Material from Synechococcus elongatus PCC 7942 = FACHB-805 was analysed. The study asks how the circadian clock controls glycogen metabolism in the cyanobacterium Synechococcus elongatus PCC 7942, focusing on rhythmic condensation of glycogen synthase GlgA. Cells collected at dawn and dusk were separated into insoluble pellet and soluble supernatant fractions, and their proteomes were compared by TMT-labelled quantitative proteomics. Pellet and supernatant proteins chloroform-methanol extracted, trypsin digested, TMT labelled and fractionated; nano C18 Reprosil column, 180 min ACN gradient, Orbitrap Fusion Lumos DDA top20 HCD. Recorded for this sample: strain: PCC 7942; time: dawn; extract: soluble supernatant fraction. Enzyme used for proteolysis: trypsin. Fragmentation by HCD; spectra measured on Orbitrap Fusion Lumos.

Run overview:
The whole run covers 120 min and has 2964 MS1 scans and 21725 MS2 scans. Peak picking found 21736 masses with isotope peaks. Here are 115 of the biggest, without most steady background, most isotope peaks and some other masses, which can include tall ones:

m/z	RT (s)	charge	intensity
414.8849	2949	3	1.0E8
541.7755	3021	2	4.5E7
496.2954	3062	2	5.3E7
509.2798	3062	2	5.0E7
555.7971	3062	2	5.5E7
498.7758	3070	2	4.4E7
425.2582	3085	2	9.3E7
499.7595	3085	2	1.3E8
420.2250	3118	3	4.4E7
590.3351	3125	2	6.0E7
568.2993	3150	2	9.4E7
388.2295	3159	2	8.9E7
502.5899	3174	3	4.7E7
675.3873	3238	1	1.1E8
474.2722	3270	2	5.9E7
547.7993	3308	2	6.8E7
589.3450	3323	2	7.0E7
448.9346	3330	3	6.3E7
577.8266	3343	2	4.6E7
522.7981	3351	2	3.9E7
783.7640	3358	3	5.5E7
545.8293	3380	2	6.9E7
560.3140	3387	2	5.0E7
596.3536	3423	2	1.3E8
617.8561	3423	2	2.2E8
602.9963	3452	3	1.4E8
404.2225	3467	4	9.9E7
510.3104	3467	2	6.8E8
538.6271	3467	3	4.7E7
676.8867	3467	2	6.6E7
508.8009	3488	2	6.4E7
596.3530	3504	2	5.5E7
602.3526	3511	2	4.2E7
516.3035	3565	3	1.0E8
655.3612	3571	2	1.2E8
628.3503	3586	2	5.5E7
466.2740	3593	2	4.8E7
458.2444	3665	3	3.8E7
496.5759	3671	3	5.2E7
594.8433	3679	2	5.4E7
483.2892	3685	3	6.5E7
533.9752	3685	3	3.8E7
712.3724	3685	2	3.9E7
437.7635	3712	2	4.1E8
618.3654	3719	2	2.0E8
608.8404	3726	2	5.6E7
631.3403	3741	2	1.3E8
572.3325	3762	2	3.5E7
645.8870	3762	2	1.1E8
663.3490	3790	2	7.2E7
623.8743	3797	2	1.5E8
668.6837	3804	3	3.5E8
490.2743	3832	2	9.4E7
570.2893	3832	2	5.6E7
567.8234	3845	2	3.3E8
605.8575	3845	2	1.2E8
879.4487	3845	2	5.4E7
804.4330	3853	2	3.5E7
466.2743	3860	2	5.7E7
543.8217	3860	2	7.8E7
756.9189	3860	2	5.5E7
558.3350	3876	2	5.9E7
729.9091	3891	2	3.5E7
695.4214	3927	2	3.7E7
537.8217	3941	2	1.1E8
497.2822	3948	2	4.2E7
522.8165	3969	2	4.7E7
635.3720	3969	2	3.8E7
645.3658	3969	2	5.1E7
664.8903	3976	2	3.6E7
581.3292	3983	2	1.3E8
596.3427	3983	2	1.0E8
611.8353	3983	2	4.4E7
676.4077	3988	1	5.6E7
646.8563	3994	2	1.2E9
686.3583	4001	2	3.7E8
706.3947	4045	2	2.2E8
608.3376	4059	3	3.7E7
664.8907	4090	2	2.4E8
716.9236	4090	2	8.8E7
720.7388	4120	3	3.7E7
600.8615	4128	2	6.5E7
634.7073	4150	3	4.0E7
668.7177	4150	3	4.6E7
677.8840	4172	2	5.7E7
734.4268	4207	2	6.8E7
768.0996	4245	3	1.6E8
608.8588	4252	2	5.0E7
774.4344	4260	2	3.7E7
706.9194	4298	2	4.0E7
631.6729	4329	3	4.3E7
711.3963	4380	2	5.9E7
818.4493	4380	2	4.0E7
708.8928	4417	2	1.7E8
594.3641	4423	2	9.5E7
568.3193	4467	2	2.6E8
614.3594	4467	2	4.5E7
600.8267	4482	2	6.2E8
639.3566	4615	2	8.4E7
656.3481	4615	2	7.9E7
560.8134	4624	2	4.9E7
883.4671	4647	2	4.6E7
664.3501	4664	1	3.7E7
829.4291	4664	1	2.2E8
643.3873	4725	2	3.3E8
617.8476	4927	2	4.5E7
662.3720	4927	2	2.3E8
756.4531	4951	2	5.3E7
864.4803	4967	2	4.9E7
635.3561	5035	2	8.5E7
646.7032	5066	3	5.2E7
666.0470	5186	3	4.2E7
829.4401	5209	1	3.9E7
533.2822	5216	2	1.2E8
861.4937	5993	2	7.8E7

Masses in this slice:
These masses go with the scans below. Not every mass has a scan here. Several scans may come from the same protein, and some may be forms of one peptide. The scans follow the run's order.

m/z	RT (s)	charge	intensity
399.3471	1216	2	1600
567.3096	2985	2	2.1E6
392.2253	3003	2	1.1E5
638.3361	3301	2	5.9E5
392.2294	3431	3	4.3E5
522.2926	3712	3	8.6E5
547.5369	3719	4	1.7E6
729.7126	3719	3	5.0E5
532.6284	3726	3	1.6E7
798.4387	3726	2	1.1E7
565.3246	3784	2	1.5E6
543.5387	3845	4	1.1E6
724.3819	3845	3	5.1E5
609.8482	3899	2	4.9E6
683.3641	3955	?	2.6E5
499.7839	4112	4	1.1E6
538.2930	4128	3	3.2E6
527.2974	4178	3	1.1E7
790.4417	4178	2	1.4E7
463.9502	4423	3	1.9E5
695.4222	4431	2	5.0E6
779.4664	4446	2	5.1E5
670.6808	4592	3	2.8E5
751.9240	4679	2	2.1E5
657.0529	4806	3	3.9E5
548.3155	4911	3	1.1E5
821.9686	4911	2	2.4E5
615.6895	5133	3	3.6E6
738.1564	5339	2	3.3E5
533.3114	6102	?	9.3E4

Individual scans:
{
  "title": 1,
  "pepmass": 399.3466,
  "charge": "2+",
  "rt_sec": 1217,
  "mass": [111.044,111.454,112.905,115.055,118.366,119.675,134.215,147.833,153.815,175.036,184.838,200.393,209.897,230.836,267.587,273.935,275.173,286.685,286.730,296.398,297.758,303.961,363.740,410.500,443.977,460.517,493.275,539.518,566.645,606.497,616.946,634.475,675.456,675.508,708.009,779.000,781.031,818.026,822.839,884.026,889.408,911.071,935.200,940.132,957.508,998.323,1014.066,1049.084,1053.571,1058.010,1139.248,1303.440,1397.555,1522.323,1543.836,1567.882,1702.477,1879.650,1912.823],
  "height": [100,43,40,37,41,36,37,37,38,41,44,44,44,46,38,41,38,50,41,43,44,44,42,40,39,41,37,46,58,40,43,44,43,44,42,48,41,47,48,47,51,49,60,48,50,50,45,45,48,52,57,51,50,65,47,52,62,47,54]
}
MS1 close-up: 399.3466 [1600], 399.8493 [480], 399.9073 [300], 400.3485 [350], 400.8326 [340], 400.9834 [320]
What it could be: no confident match

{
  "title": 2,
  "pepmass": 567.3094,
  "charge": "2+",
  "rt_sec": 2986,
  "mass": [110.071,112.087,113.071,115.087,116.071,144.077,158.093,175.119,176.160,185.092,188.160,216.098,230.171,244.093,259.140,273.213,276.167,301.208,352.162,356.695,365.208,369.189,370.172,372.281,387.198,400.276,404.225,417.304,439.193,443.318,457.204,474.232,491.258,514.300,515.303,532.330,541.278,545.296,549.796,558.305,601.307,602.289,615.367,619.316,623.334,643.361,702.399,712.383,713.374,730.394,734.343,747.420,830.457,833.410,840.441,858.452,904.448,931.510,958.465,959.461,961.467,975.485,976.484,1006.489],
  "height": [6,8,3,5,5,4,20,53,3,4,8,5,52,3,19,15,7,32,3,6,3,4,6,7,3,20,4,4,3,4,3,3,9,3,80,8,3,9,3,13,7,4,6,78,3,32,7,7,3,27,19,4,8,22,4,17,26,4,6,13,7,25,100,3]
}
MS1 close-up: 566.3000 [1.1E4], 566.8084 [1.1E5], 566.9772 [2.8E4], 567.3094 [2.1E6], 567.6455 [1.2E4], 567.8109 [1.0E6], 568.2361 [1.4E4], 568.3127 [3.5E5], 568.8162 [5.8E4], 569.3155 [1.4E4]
What it could be:
#1 (tmt)-AVDQSQTR	99%
Interpreted peaks: 112.087 is imm R-NH3, 158.093 is y1-NH3, 175.119 is y1, 216.098 is int(QS), 230.171 is whole tag, 244.093 is int(DQ), 259.140 is y2-NH3, 273.213 is a1, 276.167 is y2, 301.208 is b1, 372.281 is a2, 387.198 is y3-NH3, 400.276 is b2, 404.225 is y3, 474.232 is y4-NH3, 491.258 is y4, 515.303 is b3, 558.305 is parent-H2O++, 601.307 is y5-H2O, 602.289 is y5-NH3, 615.367 is a4, 619.316 is y5, 643.361 is b4, 702.399 is a5, 712.383 is b5-H2O, 713.374 is b5-NH3, 730.394 is b5, 734.343 is y6, 830.457 is a6, 833.410 is y7, 840.441 is b6-H2O, 858.452 is b6

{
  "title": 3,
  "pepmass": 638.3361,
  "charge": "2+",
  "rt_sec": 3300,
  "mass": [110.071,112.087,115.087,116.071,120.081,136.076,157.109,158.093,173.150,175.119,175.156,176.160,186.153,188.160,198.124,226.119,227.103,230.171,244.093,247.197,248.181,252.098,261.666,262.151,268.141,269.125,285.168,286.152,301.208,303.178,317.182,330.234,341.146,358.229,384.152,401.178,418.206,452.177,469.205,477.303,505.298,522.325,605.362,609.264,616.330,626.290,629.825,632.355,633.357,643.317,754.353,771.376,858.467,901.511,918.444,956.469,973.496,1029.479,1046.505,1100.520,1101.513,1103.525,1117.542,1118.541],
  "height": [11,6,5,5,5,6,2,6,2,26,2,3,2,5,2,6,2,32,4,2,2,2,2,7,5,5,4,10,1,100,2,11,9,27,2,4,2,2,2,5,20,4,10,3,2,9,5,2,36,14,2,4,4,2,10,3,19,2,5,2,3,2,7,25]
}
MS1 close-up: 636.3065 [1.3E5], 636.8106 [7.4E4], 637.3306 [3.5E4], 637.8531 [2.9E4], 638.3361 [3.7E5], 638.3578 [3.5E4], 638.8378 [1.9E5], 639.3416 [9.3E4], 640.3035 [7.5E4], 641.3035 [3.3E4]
What it could be:
#1 (tmt)-QFQPQDQR	99%
Interpreted peaks: 112.087 is imm R-NH3, 120.081 is imm F, 157.109 is y1-H2O, 158.093 is y1-NH3, 175.119 is y1, 198.124 is int(QP-CO), 226.119 is int(QP), 230.171 is whole tag, 244.093 is int(QD), 285.168 is y2-H2O, 286.152 is y2-NH3, 303.178 is y2, 330.234 is a1, 341.146 is int(PQD), 358.229 is b1, 401.178 is y3-NH3, 418.206 is y3, 469.205 is int(QPQD), 477.303 is a2, 505.298 is b2, 605.362 is a3, 616.330 is b3-NH3, 626.290 is y5-NH3, 629.825 is parent-NH3++, 633.357 is b3, 643.317 is y5, 754.353 is y6-NH3, 771.376 is y6, 858.467 is b5, 918.444 is y7, 956.469 is b6-NH3, 973.496 is b6

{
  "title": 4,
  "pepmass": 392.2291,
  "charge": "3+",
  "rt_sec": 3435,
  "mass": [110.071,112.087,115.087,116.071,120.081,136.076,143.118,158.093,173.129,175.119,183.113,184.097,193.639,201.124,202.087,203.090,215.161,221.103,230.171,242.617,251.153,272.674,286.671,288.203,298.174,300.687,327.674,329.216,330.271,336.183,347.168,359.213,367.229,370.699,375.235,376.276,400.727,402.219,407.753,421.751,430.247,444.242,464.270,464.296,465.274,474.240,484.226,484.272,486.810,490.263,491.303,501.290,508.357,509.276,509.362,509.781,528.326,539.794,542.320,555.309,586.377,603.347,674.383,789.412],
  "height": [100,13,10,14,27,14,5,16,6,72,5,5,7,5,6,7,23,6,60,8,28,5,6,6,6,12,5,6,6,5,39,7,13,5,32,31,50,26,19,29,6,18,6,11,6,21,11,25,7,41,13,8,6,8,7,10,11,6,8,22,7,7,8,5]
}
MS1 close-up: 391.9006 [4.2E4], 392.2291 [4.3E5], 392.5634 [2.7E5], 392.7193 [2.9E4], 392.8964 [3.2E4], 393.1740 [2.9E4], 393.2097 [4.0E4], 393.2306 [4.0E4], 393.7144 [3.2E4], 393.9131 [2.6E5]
What it could be:
#1 (tmt)-RDAIDSIR	99%
Interpreted peaks: 112.087 is imm R-NH3, 158.093 is y1-NH3, 175.119 is y1, 193.639 is b1++, 230.171 is whole tag, 251.153 is b2++, 286.671 is b3++, 288.203 is y2, 375.235 is y3, 400.727 is b5++, 444.242 is b6++, 484.272 is b2-NH3, 490.263 is y4, 555.309 is b3-NH3, 603.347 is y5, 674.383 is y6, 789.412 is y7

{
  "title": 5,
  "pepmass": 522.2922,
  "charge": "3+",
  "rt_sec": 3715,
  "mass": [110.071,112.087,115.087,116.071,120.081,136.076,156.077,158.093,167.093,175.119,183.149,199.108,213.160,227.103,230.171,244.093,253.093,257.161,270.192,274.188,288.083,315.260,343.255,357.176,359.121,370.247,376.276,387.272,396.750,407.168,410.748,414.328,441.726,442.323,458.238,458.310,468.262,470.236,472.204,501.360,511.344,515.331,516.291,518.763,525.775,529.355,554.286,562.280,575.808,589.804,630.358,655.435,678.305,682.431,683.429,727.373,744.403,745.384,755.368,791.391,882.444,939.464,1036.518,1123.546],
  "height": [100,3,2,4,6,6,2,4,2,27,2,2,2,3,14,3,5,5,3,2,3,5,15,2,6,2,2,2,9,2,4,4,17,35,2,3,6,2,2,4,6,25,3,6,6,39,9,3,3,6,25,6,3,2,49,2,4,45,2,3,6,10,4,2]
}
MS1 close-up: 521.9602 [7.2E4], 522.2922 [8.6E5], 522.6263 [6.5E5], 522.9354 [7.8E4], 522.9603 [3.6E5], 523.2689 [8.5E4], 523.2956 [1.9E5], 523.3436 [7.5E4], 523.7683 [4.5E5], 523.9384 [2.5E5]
What it could be:
#1 (tmt)-LVSPGHDDGALVR	99%
Interpreted peaks: 110.071 is imm H, 112.087 is imm R-NH3, 158.093 is y1-NH3, 175.119 is y1, 213.160 is int(LV), 230.171 is whole tag, 244.093 is int(DGA), 253.093 is int(HD), 257.161 is y2-NH3, 274.188 is y2, 288.083 is int(DDG), 315.260 is a1, 343.255 is b1, 357.176 is int(DGAL), 359.121 is int(DDGA), 370.247 is y3-NH3, 387.272 is y3, 407.168 is int(PGHD), 410.748 is b6++, 414.328 is a2, 441.726 is y8++, 442.323 is b2, 458.310 is y4, 468.262 is b7++, 470.236 is y9++, 501.360 is a3, 511.344 is b3-H2O, 515.331 is y5, 516.291 is parent-H2O+++, 518.763 is y10++, 525.775 is b8++, 529.355 is b3, 554.286 is b9++, 562.280 is y11++, 589.804 is b10++, 630.358 is y6, 655.435 is a5, 683.429 is b5, 727.373 is y7-H2O, 745.384 is y7, 882.444 is y8, 939.464 is y9, 1036.518 is y10, 1123.546 is y11

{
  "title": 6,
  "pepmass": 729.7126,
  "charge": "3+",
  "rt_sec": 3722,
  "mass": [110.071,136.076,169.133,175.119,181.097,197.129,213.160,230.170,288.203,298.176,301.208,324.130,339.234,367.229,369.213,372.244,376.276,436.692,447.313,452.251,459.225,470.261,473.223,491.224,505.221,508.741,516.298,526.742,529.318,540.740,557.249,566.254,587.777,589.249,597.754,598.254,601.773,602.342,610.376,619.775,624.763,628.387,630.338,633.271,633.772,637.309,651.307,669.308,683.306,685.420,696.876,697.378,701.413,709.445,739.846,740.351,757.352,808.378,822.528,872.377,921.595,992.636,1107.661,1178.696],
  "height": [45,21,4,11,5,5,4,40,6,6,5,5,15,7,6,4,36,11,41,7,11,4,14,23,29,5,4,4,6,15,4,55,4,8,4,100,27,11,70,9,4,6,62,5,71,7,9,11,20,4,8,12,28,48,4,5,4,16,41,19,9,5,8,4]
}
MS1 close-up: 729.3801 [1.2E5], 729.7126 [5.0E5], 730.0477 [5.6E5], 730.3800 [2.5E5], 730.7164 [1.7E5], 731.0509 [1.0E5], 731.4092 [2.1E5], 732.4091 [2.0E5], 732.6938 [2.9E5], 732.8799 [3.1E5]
What it could be:
#1 (tmt)-HM(ox)NEDHADAVLVYAK(tmt)	99%
Interpreted peaks: 110.071 is imm H, 136.076 is imm Y, 213.160 is int(VL), 230.170 is whole tag, 324.130 is int(DHA), 339.234 is a1, 367.229 is b1, 376.276 is y1, 436.692 is b5++, 447.313 is y2, 505.221 is b6++, 540.740 is b7++, 589.249 is b8-H2O++, 598.254 is b8++, 610.376 is y3, 624.763 is b9-H2O++, 633.772 is b9++, 683.306 is b10++, 709.445 is y4, 739.846 is b11++, 740.351 is b11++ iso1, 757.352 is b4, 808.378 is b5-CH4SO, 822.528 is y5, 872.377 is b5, 921.595 is y6, 992.636 is y7, 1107.661 is y8, 1178.696 is y9

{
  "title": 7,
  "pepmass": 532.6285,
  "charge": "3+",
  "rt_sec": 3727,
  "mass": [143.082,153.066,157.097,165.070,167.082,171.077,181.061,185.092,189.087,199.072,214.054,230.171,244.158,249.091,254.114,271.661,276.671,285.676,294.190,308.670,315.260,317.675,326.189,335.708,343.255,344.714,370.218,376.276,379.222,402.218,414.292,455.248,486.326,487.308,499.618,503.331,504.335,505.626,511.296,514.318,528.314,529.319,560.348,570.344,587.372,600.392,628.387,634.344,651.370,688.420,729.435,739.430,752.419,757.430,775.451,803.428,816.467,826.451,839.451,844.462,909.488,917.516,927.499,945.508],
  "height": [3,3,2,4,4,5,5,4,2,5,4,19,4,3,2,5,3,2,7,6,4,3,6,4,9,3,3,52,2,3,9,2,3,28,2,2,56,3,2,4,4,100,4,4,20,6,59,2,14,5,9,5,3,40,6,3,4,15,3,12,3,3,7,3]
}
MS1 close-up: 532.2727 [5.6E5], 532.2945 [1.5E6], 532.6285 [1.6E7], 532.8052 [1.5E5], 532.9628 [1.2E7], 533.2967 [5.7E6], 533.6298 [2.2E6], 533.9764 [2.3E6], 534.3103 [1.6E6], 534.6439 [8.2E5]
What it could be:
#1 (tmt)-LADVESTM(ox)QK(tmt)	99%
Interpreted peaks: 171.077 is int(ST-H2O), 189.087 is int(ST), 230.171 is whole tag, 244.158 is y2-NH3++, 249.091 is int(TM(ox)), 294.190 is y3-CH4SO++, 315.260 is a1, 317.675 is y3-NH3++, 326.189 is y3++, 343.255 is b1, 376.276 is y1, 414.292 is b2, 486.326 is y2-H2O, 487.308 is y2-NH3, 504.335 is y2, 511.296 is parent-CH4SO+++, 529.319 is b3, 587.372 is y3-CH4SO, 600.392 is a4, 628.387 is b4, 634.344 is y3-NH3, 651.370 is y3, 688.420 is y4-CH4SO, 729.435 is a5, 752.419 is y4, 757.430 is b5, 775.451 is y5-CH4SO, 816.467 is a6, 826.451 is b6-H2O, 839.451 is y5, 844.462 is b6, 917.516 is a7, 927.499 is b7-H2O, 945.508 is b7

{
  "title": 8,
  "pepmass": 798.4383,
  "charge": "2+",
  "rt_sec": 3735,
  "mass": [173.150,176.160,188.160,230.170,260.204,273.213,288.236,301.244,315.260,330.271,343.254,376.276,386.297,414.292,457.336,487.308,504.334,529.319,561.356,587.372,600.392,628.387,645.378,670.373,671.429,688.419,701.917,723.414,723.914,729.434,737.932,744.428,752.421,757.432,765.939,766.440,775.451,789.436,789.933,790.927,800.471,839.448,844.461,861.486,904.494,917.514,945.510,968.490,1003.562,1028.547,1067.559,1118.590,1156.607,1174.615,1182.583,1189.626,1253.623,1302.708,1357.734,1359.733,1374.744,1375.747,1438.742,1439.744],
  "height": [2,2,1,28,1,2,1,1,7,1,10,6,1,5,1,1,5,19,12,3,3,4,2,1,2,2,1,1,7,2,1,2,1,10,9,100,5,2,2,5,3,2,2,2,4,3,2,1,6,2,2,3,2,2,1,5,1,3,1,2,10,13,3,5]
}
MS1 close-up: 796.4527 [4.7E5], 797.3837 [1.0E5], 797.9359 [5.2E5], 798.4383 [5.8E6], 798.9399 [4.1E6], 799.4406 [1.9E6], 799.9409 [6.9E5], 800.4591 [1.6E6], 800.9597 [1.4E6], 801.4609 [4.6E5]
Same neutral mass as scan 7, at another charge and at about the same time. Recurring here: scan 7's b4, b5, b6, b7, y1, y2, y4 and y5.
What it could be:
#1 (tmt)-LADVESTM(ox)QK(tmt)	99%
Interpreted peaks: 230.170 is whole tag, 315.260 is a1, 343.254 is b1, 376.276 is y1, 386.297 is a2, 414.292 is b2, 487.308 is y2-NH3, 504.334 is y2, 529.319 is b3, 587.372 is y3-CH4SO, 600.392 is a4, 628.387 is b4, 688.419 is y4-CH4SO, 729.434 is a5, 752.421 is y4, 757.432 is b5, 766.440 is parent-CH4SO++, 775.451 is y5-CH4SO, 789.436 is parent-H2O++, 789.933 is parent-NH3++, 839.448 is y5, 844.461 is b6, 904.494 is y6-CH4SO, 917.514 is a7, 945.510 is b7, 968.490 is y6, 1003.562 is y7-CH4SO, 1028.547 is b8-CH4SO, 1067.559 is y7, 1118.590 is y8-CH4SO, 1156.607 is b9-CH4SO, 1182.583 is y8, 1189.626 is y9-CH4SO, 1253.623 is y9

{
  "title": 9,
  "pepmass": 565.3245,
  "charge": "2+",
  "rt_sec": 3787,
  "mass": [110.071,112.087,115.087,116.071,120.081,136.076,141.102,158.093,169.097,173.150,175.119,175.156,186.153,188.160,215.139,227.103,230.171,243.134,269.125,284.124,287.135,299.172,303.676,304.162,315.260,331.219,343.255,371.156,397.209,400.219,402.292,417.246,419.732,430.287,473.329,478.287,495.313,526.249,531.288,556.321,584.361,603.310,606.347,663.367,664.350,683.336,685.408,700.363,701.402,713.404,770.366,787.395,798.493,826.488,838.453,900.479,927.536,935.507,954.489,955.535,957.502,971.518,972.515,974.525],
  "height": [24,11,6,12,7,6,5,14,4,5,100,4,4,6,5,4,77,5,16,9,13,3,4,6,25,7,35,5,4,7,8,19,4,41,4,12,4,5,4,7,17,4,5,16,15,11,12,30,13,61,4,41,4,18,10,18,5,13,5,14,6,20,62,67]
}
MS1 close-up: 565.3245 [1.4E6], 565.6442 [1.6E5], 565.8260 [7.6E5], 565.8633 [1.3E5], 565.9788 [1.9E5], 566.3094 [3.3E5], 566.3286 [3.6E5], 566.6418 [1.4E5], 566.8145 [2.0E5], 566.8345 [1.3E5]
What it could be:
#1 (tmt)-LSPGELER	99%
Interpreted peaks: 112.087 is imm R-NH3, 158.093 is y1-NH3, 175.119 is y1, 215.139 is int(EL-CO), 230.171 is whole tag, 243.134 is int(EL), 284.124 is int(PGE), 287.135 is y2-NH3, 304.162 is y2, 315.260 is a1, 343.255 is b1, 371.156 is int(SPGE), 397.209 is int(PGEL), 400.219 is y3-NH3, 402.292 is a2, 417.246 is y3, 430.287 is b2, 526.249 is int(PGELE), 556.321 is parent-H2O++, 584.361 is b4, 603.310 is y5, 683.336 is y6-NH3, 685.408 is a5, 700.363 is y6, 713.404 is b5, 770.366 is y7-NH3, 787.395 is y7, 798.493 is a6, 826.488 is b6, 927.536 is a7, 955.535 is b7

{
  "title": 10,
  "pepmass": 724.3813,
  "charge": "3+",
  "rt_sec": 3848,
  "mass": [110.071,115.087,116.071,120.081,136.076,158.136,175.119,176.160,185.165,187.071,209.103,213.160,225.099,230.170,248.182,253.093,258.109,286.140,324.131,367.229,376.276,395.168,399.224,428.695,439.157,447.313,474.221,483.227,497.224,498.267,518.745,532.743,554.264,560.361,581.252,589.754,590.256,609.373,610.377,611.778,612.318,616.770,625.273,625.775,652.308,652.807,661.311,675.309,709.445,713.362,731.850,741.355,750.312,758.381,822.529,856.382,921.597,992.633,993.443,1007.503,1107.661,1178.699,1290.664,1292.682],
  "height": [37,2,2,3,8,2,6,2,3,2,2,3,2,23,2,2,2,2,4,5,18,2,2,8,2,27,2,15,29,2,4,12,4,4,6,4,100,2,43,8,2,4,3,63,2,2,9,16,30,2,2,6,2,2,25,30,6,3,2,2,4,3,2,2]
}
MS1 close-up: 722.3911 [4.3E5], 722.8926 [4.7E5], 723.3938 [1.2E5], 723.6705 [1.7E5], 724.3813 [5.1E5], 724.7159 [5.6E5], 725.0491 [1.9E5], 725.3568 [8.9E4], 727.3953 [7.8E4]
Compared with scan 6, the neutral mass is about 15.99 Da lighter. Shared peaks include scan 6's y2, y3, y4, y5, y6, y7, y8 and y9. Shifted by that mass, divided by the ion's charge: that scan's b4 to 741.355, b5 to 856.382, b5++ to 428.695, b6++ to 497.224, b7++ to 532.743.
What it could be:
#1 (tmt)-HMNEDHADAVLVYAK(tmt)	99%
Interpreted peaks: 110.071 is imm H, 136.076 is imm Y, 185.165 is int(VL-CO), 187.071 is int(AD), 209.103 is int(HA), 213.160 is int(VL), 225.099 is int(DH-CO), 230.170 is whole tag, 253.093 is int(DH), 258.109 is int(ADA), 286.140 is int(DAV), 324.131 is int(DHA), 367.229 is b1, 376.276 is y1, 395.168 is int(HADA), 399.224 is int(DAVL), 428.695 is b5++, 439.157 is int(DHAD), 447.313 is y2, 497.224 is b6++, 498.267 is b2, 532.743 is b7++, 581.252 is b8-H2O++, 590.256 is b8++, 610.377 is y3, 612.318 is b3, 616.770 is b9-H2O++, 625.775 is b9++, 675.309 is b10++, 709.445 is y4, 713.362 is a4, 731.850 is b11++, 741.355 is b4, 822.529 is y5, 856.382 is b5, 921.597 is y6, 992.633 is y7, 993.443 is b6, 1107.661 is y8, 1178.699 is y9

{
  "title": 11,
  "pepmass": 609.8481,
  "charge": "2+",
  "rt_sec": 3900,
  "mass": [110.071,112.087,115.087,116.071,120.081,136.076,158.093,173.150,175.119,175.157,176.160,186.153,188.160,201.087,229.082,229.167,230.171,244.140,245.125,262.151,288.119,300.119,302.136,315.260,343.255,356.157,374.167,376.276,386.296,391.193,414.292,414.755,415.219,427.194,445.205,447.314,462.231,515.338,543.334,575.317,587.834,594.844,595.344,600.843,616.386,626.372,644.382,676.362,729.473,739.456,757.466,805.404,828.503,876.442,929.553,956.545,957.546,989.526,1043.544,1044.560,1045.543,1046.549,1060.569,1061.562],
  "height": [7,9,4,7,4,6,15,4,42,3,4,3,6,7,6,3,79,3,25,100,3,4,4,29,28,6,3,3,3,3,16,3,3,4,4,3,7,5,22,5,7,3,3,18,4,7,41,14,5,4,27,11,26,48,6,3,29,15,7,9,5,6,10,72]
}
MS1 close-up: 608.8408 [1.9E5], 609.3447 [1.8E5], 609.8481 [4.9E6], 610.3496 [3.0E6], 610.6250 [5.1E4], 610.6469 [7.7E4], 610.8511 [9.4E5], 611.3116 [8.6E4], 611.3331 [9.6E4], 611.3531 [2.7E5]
What it could be:
#1 (tmt)-IAQ(deam)TIAESR	99%
Interpreted peaks: 112.087 is imm R-NH3, 158.093 is y1-NH3, 175.119 is y1, 201.087 is int(AQ(deam)), 230.171 is whole tag, 244.140 is y2-H2O, 245.125 is y2-NH3, 262.151 is y2, 288.119 is int(AES), 302.136 is int(AQ(deam)T), 315.260 is a1, 343.255 is b1, 374.167 is y3-NH3, 386.296 is a2, 391.193 is y3, 414.292 is b2, 415.219 is int(AQ(deam)TI), 445.205 is y4-NH3, 462.231 is y4, 515.338 is a3, 543.334 is b3, 575.317 is y5, 600.843 is parent-H2O++, 616.386 is a4, 626.372 is b4-H2O, 644.382 is b4, 676.362 is y6, 729.473 is a5, 739.456 is b5-H2O, 757.466 is b5, 805.404 is y7, 828.503 is b6, 876.442 is y8, 929.553 is a7, 957.546 is b7

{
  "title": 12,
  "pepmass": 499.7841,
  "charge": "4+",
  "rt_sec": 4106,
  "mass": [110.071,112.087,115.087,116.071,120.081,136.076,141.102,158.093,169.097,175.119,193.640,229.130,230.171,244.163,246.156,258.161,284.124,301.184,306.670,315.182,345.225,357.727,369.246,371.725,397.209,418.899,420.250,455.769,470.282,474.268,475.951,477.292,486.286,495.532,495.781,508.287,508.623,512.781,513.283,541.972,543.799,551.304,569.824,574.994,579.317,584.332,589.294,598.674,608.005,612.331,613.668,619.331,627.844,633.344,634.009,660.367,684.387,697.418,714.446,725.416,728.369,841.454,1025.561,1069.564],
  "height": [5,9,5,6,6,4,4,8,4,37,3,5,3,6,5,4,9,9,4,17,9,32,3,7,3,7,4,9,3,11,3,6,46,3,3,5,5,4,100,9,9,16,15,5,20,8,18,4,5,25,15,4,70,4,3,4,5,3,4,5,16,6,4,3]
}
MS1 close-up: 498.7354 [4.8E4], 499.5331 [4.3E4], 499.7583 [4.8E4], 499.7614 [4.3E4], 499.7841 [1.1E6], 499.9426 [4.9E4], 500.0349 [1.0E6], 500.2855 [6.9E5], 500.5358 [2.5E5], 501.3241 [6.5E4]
What it could be:
#1 (tmt)-RENLPADLIRDEVAR	99%
Interpreted peaks: 112.087 is imm R-NH3, 141.102 is int(PA-CO), 158.093 is y1-NH3, 169.097 is int(PA), 175.119 is y1, 193.640 is b1++, 229.130 is y2-NH3, 230.171 is whole tag, 246.156 is y2, 258.161 is b2++, 284.124 is int(PAD), 306.670 is b3-NH3++, 315.182 is b3++, 345.225 is y3, 371.725 is b4++, 397.209 is int(LPAD), 418.899 is y11+++, 420.250 is b5++, 455.769 is b6++, 474.268 is y4, 486.286 is y8++, 495.532 is parent-NH3++++, 495.781 is parent-NH3++++ iso1, 508.287 is b11+++, 508.623 is b11+++ iso1, 513.283 is b7++, 543.799 is y9++, 551.304 is b12+++, 569.824 is b8++, 579.317 is y10++, 584.332 is b13+++, 589.294 is y5, 608.005 is b14+++, 612.331 is b3-NH3, 619.331 is y11-NH3++, 627.844 is y11++, 684.387 is y12++, 725.416 is b4-NH3, 728.369 is y6-NH3, 841.454 is y7-NH3, 1025.561 is b7, 1069.564 is y9-NH3

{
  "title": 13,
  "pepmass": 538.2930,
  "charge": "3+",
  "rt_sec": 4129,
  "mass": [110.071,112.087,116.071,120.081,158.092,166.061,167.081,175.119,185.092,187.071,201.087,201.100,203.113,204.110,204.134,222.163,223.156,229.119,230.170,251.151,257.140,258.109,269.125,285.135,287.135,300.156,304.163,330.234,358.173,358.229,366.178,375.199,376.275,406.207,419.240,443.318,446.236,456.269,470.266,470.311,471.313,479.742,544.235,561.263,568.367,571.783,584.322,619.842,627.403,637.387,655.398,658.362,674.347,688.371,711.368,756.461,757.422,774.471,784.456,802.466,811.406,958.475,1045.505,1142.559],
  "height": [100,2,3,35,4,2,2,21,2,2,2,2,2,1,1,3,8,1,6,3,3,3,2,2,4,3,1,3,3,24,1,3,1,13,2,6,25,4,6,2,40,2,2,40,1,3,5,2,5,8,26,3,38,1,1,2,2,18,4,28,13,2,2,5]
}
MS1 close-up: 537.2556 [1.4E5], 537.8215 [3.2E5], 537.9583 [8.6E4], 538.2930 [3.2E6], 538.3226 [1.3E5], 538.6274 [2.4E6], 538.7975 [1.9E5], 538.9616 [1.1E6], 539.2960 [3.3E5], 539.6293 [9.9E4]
What it could be:
#1 (tmt)-QIPSFHIDAAER	99%
Interpreted peaks: 110.071 is imm H, 112.087 is imm R-NH3, 120.081 is imm F, 158.092 is y1-NH3, 167.081 is int(PS-H2O), 175.119 is y1, 185.092 is int(PS), 187.071 is int(DA), 201.087 is int(AE), 223.156 is int(HI-CO), 229.119 is int(ID), 230.170 is whole tag, 251.151 is int(HI), 257.140 is int(FH-CO), 258.109 is int(DAA), 285.135 is int(FH), 287.135 is y2-NH3, 300.156 is int(IDA), 304.163 is y2, 330.234 is a1, 358.173 is y3-NH3, 358.229 is b1, 366.178 is int(HID), 375.199 is y3, 406.207 is y7++, 443.318 is a2, 446.236 is y4, 470.266 is b6++, 471.313 is b2, 479.742 is y8++, 544.235 is y5-NH3, 561.263 is y5, 568.367 is b3, 571.783 is y10++, 584.322 is b8++, 619.842 is b9++, 627.403 is a4, 637.387 is b4-H2O, 655.398 is b4, 674.347 is y6, 711.368 is b11-NH3++, 774.471 is a5, 784.456 is b5-H2O, 802.466 is b5, 811.406 is y7, 958.475 is y8, 1045.505 is y9, 1142.559 is y10

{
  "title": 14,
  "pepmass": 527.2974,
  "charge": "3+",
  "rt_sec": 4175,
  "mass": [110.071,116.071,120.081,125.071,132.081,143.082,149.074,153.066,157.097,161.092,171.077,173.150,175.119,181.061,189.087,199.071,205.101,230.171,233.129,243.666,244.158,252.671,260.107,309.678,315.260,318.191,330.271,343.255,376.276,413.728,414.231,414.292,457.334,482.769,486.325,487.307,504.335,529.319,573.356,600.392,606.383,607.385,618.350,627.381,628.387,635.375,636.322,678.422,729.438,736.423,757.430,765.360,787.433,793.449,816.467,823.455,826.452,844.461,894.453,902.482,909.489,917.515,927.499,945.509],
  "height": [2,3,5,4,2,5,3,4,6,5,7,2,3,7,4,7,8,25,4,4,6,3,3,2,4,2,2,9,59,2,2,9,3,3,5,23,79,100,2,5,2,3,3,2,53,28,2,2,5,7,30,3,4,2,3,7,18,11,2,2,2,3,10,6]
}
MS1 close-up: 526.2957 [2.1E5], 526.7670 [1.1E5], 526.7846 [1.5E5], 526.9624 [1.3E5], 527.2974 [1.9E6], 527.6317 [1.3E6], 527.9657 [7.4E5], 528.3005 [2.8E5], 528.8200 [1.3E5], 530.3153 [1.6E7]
Compared with scan 8, this peptide measures about 15.99 Da lighter. The peaks in common include that scan's b2, b3, b4, b5, b6, b7, y1 and y2. Shifted by that mass: scan 8's y4 to 736.423, y5 to 823.455.
What it could be:
#1 (tmt)-LADVESTMQK(tmt)	99%
Interpreted peaks: 161.092 is int(ST-CO), 171.077 is int(ST-H2O), 189.087 is int(ST), 230.171 is whole tag, 244.158 is y2-NH3++, 252.671 is y2++, 260.107 is int(MQ), 309.678 is y3-NH3++, 315.260 is a1, 318.191 is y3++, 343.255 is b1, 376.276 is y1, 414.292 is b2, 486.325 is y2-H2O, 487.307 is y2-NH3, 504.335 is y2, 529.319 is b3, 600.392 is a4, 618.350 is y3-NH3, 628.387 is b4, 635.375 is y3, 729.438 is a5, 736.423 is y4, 757.430 is b5, 816.467 is a6, 823.455 is y5, 826.452 is b6-H2O, 844.461 is b6, 917.515 is a7, 927.499 is b7-H2O, 945.509 is b7

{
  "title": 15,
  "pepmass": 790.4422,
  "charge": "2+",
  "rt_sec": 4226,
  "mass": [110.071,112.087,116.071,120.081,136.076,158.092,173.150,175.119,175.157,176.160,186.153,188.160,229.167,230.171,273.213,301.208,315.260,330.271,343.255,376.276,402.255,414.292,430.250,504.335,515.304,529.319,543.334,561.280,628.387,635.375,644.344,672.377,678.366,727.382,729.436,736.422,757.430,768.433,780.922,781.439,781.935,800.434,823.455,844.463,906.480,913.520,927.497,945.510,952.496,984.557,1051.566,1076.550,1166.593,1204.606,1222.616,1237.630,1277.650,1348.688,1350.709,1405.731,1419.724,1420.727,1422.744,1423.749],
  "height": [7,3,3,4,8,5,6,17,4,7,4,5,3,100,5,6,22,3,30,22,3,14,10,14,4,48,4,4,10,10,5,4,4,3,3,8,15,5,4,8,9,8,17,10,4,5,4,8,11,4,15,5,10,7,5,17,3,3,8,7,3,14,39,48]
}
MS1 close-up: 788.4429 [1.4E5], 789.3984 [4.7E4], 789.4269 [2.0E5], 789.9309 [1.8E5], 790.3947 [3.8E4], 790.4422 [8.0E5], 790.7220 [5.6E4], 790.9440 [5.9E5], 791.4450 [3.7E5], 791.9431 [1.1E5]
The same neutral mass as scan 14, at another charge. Recurring here: scan 14's b5, b6, b7, y1, y2, y3, y4 and y5.
What it could be:
#1 (tmt)-LADVESTMQK(tmt)	99%
Interpreted peaks: 230.171 is whole tag, 315.260 is a1, 343.255 is b1, 376.276 is y1, 414.292 is b2, 504.335 is y2, 529.319 is b3, 628.387 is b4, 635.375 is y3, 729.436 is a5, 736.422 is y4, 757.430 is b5, 781.439 is parent-H2O++, 781.935 is parent-NH3++, 823.455 is y5, 844.463 is b6, 927.497 is b7-H2O, 945.510 is b7, 952.496 is y6, 1051.566 is y7, 1076.550 is b8, 1166.593 is y8, 1204.606 is b9, 1237.630 is y9

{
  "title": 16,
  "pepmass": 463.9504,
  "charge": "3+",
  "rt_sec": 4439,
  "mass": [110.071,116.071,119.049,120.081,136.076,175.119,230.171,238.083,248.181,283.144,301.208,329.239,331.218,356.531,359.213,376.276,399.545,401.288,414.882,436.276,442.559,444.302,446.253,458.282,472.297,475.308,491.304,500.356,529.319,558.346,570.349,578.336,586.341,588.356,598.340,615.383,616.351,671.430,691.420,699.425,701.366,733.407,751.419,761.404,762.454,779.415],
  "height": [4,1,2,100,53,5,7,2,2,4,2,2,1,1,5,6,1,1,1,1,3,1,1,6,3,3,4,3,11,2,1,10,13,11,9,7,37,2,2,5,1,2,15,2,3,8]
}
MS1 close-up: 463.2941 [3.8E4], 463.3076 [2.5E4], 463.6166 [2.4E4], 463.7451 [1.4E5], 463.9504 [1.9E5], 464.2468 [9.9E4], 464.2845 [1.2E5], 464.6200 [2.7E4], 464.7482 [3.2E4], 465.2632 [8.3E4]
What it could be:
#1 (tmt)-VEQLLSDK(tmt)	90%
Interpreted peaks: 230.171 is whole tag, 329.239 is b1, 376.276 is y1, 458.282 is b2, 491.304 is y2, 558.346 is a3, 578.336 is y3, 586.341 is b3, 671.430 is a4, 691.420 is y4, 699.425 is b4

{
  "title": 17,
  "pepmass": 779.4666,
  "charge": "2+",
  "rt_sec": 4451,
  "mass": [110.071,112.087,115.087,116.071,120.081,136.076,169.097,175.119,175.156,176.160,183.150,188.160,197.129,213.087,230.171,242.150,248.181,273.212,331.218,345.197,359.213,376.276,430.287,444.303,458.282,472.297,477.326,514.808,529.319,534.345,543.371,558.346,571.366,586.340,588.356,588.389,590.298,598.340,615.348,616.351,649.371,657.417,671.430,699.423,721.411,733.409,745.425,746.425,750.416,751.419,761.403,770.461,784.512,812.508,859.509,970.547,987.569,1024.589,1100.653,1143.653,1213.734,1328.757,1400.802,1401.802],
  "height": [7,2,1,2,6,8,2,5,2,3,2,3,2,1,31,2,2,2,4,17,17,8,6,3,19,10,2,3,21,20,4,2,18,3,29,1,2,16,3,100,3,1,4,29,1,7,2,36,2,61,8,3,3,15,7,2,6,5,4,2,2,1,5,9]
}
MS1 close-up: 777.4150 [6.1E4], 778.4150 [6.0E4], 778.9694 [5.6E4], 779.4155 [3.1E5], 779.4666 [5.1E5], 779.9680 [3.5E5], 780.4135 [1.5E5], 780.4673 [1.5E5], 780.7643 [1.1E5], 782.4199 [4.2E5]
What it could be:
#1 (tmt)-DLIQLPDGTK(tmt)	99%
Interpreted peaks: 230.171 is whole tag, 345.197 is b1, 376.276 is y1, 430.287 is a2, 458.282 is b2, 477.326 is y2, 534.345 is y3, 543.371 is a3, 571.366 is b3, 649.371 is y4, 671.430 is a4, 699.423 is b4, 746.425 is y5, 770.461 is parent-H2O++, 784.512 is a5, 812.508 is b5, 859.509 is y6, 970.547 is y7-NH3, 987.569 is y7, 1024.589 is b7, 1100.653 is y8, 1213.734 is y9

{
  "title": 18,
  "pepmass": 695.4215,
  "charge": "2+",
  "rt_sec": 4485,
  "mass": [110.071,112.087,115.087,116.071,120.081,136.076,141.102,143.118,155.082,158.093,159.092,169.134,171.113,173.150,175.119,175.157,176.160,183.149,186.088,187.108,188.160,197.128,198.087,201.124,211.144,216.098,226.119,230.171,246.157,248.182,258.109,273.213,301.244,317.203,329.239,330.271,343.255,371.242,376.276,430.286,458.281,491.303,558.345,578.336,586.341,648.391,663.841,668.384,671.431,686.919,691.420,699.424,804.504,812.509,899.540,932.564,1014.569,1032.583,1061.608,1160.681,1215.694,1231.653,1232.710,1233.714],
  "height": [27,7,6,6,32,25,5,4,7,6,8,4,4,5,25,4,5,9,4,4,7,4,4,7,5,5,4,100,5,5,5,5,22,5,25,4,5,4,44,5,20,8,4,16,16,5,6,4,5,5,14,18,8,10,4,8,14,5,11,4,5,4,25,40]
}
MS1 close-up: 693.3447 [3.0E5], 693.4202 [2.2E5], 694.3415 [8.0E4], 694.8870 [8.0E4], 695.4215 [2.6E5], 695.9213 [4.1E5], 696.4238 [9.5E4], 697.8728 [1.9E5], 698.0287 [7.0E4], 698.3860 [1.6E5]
The same neutral mass as scan 16, at another charge. Recurring here: that scan's b1, b2, b3, b4, y1, y2, y3 and y4.
What it could be:
#1 (tmt)-VEQLLSDK(tmt)	99%
Interpreted peaks: 230.171 is whole tag, 301.244 is a1, 329.239 is b1, 376.276 is y1, 430.286 is a2, 458.281 is b2, 491.303 is y2, 558.345 is a3, 578.336 is y3, 586.341 is b3, 671.431 is a4, 691.420 is y4, 699.424 is b4, 804.504 is y5, 812.509 is b5, 899.540 is b6, 932.564 is y6, 1014.569 is b7, 1061.608 is y7

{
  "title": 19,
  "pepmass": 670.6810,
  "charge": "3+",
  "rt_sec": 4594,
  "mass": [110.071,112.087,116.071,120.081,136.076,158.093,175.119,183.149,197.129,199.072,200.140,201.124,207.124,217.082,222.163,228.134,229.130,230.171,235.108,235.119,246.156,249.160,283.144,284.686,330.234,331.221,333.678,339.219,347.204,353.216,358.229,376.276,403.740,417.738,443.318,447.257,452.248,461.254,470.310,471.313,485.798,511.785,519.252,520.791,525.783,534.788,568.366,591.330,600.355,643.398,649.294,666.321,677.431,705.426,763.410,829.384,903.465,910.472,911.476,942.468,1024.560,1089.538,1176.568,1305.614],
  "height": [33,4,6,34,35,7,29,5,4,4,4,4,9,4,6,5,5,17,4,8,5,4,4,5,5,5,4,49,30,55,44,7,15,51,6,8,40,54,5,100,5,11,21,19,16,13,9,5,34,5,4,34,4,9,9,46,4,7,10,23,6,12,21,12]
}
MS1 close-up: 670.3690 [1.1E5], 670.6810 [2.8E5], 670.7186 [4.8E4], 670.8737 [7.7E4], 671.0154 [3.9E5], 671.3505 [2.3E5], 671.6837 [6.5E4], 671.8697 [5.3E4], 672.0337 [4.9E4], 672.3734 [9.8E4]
What it could be:
#1 (tmt)-QLPHESFLYFGDTAR	99%
Interpreted peaks: 110.071 is imm H, 112.087 is imm R-NH3, 120.081 is imm F, 136.076 is imm Y, 158.093 is y1-NH3, 175.119 is y1, 199.072 is int(ES-H2O), 207.124 is int(PH-CO), 217.082 is int(ES), 229.130 is y2-NH3, 230.171 is whole tag, 235.108 is int(SF), 235.119 is int(PH), 246.156 is y2, 330.234 is a1, 347.204 is y3, 353.216 is b4++, 358.229 is b1, 417.738 is b5++, 443.318 is a2, 452.248 is b6-H2O++, 461.254 is b6++, 471.313 is b2, 519.252 is y5, 525.783 is b7-H2O++, 534.788 is b7++, 568.366 is b3, 591.330 is b8++, 649.294 is y6-NH3, 666.321 is y6, 677.431 is a4, 705.426 is b4, 829.384 is y7, 942.468 is y8, 1089.538 is y9, 1176.568 is y10, 1305.614 is y11

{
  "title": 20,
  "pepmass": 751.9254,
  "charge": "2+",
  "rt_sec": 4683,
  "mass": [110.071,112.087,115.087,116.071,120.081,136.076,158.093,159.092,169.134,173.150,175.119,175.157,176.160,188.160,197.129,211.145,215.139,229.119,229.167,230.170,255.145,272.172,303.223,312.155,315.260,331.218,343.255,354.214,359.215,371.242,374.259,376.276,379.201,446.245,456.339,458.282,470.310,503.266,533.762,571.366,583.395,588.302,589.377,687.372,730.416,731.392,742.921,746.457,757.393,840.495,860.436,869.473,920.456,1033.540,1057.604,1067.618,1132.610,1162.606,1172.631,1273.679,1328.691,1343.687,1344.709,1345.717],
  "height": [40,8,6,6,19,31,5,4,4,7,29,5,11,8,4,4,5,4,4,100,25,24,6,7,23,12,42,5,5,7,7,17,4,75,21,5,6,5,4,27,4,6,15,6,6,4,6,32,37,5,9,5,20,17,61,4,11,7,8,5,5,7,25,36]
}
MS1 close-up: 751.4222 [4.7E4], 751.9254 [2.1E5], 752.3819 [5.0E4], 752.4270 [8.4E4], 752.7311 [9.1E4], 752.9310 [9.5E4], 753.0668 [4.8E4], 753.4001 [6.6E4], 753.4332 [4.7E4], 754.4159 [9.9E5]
What it could be:
#1 (tmt)-TDPVDYLVVPR	99%
Interpreted peaks: 112.087 is imm R-NH3, 136.076 is imm Y, 158.093 is y1-NH3, 169.134 is int(PV-CO), 175.119 is y1, 197.129 is int(PV), 230.170 is whole tag, 255.145 is y2-NH3, 272.172 is y2, 303.223 is a1, 312.155 is int(DPV), 331.218 is b1, 354.214 is y3-NH3, 371.242 is y3, 446.245 is b2, 470.310 is y4, 583.395 is y5, 588.302 is int(PVDYL), 687.372 is int(PVDYLV), 742.921 is parent-H2O++, 746.457 is y6, 757.393 is b5, 920.456 is b6, 1033.540 is b7, 1057.604 is y9, 1132.610 is b8, 1172.631 is y10
Another precursor seems to contribute: (tmt)-SDWLEHSVQVEVAVPVAR (3+, m/z 750.74): 731.392 is b4, 840.495 is y8, 860.436 is b5, 1067.618 is y10

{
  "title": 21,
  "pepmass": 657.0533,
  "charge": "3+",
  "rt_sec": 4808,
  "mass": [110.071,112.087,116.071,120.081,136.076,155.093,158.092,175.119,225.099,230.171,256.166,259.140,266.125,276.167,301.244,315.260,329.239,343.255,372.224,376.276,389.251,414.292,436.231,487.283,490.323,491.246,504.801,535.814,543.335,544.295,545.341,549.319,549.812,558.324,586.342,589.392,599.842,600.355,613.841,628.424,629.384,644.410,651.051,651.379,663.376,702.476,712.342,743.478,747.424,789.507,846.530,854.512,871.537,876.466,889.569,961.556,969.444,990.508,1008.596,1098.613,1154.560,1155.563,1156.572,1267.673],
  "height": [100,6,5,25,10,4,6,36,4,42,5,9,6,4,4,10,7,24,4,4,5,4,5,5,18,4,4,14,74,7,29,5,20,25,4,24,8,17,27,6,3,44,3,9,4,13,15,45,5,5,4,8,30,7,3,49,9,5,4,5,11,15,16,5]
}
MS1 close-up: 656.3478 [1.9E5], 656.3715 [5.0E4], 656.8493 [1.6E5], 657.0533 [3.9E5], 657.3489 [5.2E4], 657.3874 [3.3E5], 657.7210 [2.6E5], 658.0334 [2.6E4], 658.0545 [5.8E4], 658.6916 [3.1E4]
What it could be:
#1 (tmt)-LFVLSGDHQVVGVITR	99%
Interpreted peaks: 110.071 is imm H, 112.087 is imm R-NH3, 120.081 is imm F, 158.092 is y1-NH3, 175.119 is y1, 230.171 is whole tag, 256.166 is int(VVG), 259.140 is y2-NH3, 266.125 is int(HQ), 276.167 is y2, 315.260 is a1, 343.255 is b1, 372.224 is y3-NH3, 389.251 is y3, 490.323 is b2, 504.801 is y9++, 545.341 is y5, 549.812 is b8++, 589.392 is b3, 613.841 is b9++, 644.410 is y6, 651.051 is parent-H2O+++, 651.379 is parent-NH3+++, 663.376 is b10++, 702.476 is b4, 743.478 is y7, 789.507 is b5, 846.530 is b6, 854.512 is y8-NH3, 871.537 is y8, 961.556 is b7, 1008.596 is y9, 1098.613 is b8, 1267.673 is y12

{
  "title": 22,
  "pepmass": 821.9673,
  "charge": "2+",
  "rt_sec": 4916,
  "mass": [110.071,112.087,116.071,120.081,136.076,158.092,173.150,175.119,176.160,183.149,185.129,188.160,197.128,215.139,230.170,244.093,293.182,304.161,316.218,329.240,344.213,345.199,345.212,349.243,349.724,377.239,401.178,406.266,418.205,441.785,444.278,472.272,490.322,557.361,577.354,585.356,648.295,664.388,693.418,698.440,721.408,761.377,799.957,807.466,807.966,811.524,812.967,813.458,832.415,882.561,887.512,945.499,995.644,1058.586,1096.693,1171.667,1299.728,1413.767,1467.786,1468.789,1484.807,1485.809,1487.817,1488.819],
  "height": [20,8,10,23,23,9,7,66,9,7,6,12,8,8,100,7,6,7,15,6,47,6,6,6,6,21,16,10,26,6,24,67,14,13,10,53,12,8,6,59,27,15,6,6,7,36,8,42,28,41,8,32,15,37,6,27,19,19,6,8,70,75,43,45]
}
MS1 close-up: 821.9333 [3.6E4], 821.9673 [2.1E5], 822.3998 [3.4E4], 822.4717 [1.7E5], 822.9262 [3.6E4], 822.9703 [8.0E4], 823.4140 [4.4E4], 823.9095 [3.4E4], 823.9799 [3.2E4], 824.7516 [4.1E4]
What it could be:
#1 (tmt)-NQLLLALTENER	99%
Interpreted peaks: 112.087 is imm R-NH3, 158.092 is y1-NH3, 175.119 is y1, 185.129 is int(LA), 197.128 is int(LT-H2O), 215.139 is int(LT), 230.170 is whole tag, 244.093 is int(EN), 304.161 is y2, 316.218 is a1, 344.213 is b1, 345.212 is b1 iso1, 401.178 is y3-NH3, 418.205 is y3, 444.278 is a2, 472.272 is b2, 557.361 is a3, 585.356 is b3, 648.295 is y5, 698.440 is b4, 761.377 is y6, 811.524 is b5, 812.967 is parent-H2O++, 813.458 is parent-NH3++, 832.415 is y7, 882.561 is b6, 945.499 is y8, 995.644 is b7, 1058.586 is y9, 1096.693 is b8, 1171.667 is y10, 1299.728 is y11

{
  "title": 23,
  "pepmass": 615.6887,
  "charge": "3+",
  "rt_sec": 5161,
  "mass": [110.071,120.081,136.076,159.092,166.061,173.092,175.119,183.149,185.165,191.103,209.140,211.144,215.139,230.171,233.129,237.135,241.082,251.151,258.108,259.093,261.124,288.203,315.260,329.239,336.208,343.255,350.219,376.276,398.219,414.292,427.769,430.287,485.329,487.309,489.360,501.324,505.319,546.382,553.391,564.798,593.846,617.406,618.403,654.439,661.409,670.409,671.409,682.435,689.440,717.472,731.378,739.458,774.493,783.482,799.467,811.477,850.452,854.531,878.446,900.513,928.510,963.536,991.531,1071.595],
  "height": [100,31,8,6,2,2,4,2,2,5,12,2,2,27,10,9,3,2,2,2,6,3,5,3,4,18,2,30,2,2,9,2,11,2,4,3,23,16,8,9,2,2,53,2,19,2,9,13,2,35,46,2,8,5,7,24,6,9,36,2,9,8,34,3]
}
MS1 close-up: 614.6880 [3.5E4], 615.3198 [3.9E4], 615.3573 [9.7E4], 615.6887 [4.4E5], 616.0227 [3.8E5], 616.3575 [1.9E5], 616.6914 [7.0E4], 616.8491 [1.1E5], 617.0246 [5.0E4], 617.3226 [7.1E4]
What it could be:
#1 (tmt)-LSADDFLHVIEK(tmt)	99%
Interpreted peaks: 110.071 is imm H, 120.081 is imm F, 209.140 is int(HV-CO), 230.171 is whole tag, 237.135 is int(HV), 251.151 is int(LH), 315.260 is a1, 343.255 is b1, 350.219 is int(LHV), 376.276 is y1, 398.219 is int(FLH), 427.769 is y5++, 430.287 is b2, 487.309 is y2-H2O, 501.324 is b3, 505.319 is y2, 564.798 is b8++, 618.403 is y3, 717.472 is y4, 731.378 is b5, 850.452 is a6, 854.531 is y5, 878.446 is b6, 963.536 is a7, 991.531 is b7

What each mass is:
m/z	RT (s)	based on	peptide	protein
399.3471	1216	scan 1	not assigned	-
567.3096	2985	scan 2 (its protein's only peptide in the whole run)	(tmt)-AVDQSQTR	Deoxyribodipyrimidine photolyase-related protein (Q31P18) (rests on one peptide)
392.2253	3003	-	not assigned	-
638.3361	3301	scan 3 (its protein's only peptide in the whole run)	(tmt)-QFQPQDQR	Homocysteine biosynthesis enzyme sulfur-incorporation domain-containing protein (Q31R73) (rests on one peptide)
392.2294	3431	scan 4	(tmt)-RDAIDSIR	frr
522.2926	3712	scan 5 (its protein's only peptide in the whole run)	(tmt)-LVSPGHDDGALVR	Alpha-mannosidase (Q31MI6) (rests on one peptide)
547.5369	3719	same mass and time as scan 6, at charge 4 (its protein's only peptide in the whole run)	(tmt)-HM(ox)NEDHADAVLVYAK(tmt)	DUF2470 domain-containing protein (Q31KI6) (rests on one peptide)
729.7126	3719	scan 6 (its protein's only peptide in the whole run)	(tmt)-HM(ox)NEDHADAVLVYAK(tmt)	DUF2470 domain-containing protein (Q31KI6) (rests on one peptide)
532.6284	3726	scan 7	(tmt)-LADVESTM(ox)QK(tmt)	frr
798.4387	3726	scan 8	(tmt)-LADVESTM(ox)QK(tmt)	frr
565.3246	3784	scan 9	(tmt)-LSPGELER	apcA
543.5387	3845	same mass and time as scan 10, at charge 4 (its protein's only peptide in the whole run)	(tmt)-HMNEDHADAVLVYAK(tmt)	DUF2470 domain-containing protein (Q31KI6) (rests on one peptide)
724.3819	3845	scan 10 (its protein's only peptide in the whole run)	(tmt)-HMNEDHADAVLVYAK(tmt)	DUF2470 domain-containing protein (Q31KI6) (rests on one peptide)
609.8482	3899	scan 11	(tmt)-IAQ(deam)TIAESR	apcA
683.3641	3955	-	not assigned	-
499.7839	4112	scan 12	(tmt)-RENLPADLIRDEVAR	thiC
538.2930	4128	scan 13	(tmt)-QIPSFHIDAAER	ispH
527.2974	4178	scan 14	(tmt)-LADVESTMQK(tmt)	frr
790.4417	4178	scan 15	(tmt)-LADVESTMQK(tmt)	frr
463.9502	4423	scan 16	(tmt)-VEQLLSDK(tmt)	frr
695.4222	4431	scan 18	(tmt)-VEQLLSDK(tmt)	frr
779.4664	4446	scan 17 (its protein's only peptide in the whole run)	(tmt)-DLIQLPDGTK(tmt)	lalA (rests on one peptide)
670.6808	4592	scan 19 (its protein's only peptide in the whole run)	(tmt)-QLPHESFLYFGDTAR	murI (rests on one peptide)
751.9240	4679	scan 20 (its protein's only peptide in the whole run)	(tmt)-TDPVDYLVVPR	ABC transporter permease (Q31RA9) (rests on one peptide)
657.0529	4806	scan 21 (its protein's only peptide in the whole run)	(tmt)-LFVLSGDHQVVGVITR	CBS (Q8GJL5) (rests on one peptide)
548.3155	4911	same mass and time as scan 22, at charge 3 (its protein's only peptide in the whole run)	(tmt)-NQLLLALTENER	ABC1 atypical kinase-like domain-containing protein (Q31QC9) (rests on one peptide)
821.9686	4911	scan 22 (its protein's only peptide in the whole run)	(tmt)-NQLLLALTENER	ABC1 atypical kinase-like domain-containing protein (Q31QC9) (rests on one peptide)
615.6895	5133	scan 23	(tmt)-LSADDFLHVIEK(tmt)	thiC
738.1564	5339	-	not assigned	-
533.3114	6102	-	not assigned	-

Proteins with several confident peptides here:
- Scans 4, 7, 8, 14, 15, 16 and 18: 3 peptides of Ribosome-recycling factor (frr, Q31QY0). These scans cover residues 3-12, 130-137 and 168-175 of its 182 residues.
- Scans 9 and 11: 2 peptides of Allophycocyanin alpha chain (apcA, P06112). These scans cover residues 18-25 and 39-47 of its 161 residues.
- Scans 12 and 23: 2 peptides of Phosphomethylpyrimidine synthase (thiC, Q31P93). These scans cover residues 36-50 and 152-163 of its 456 residues.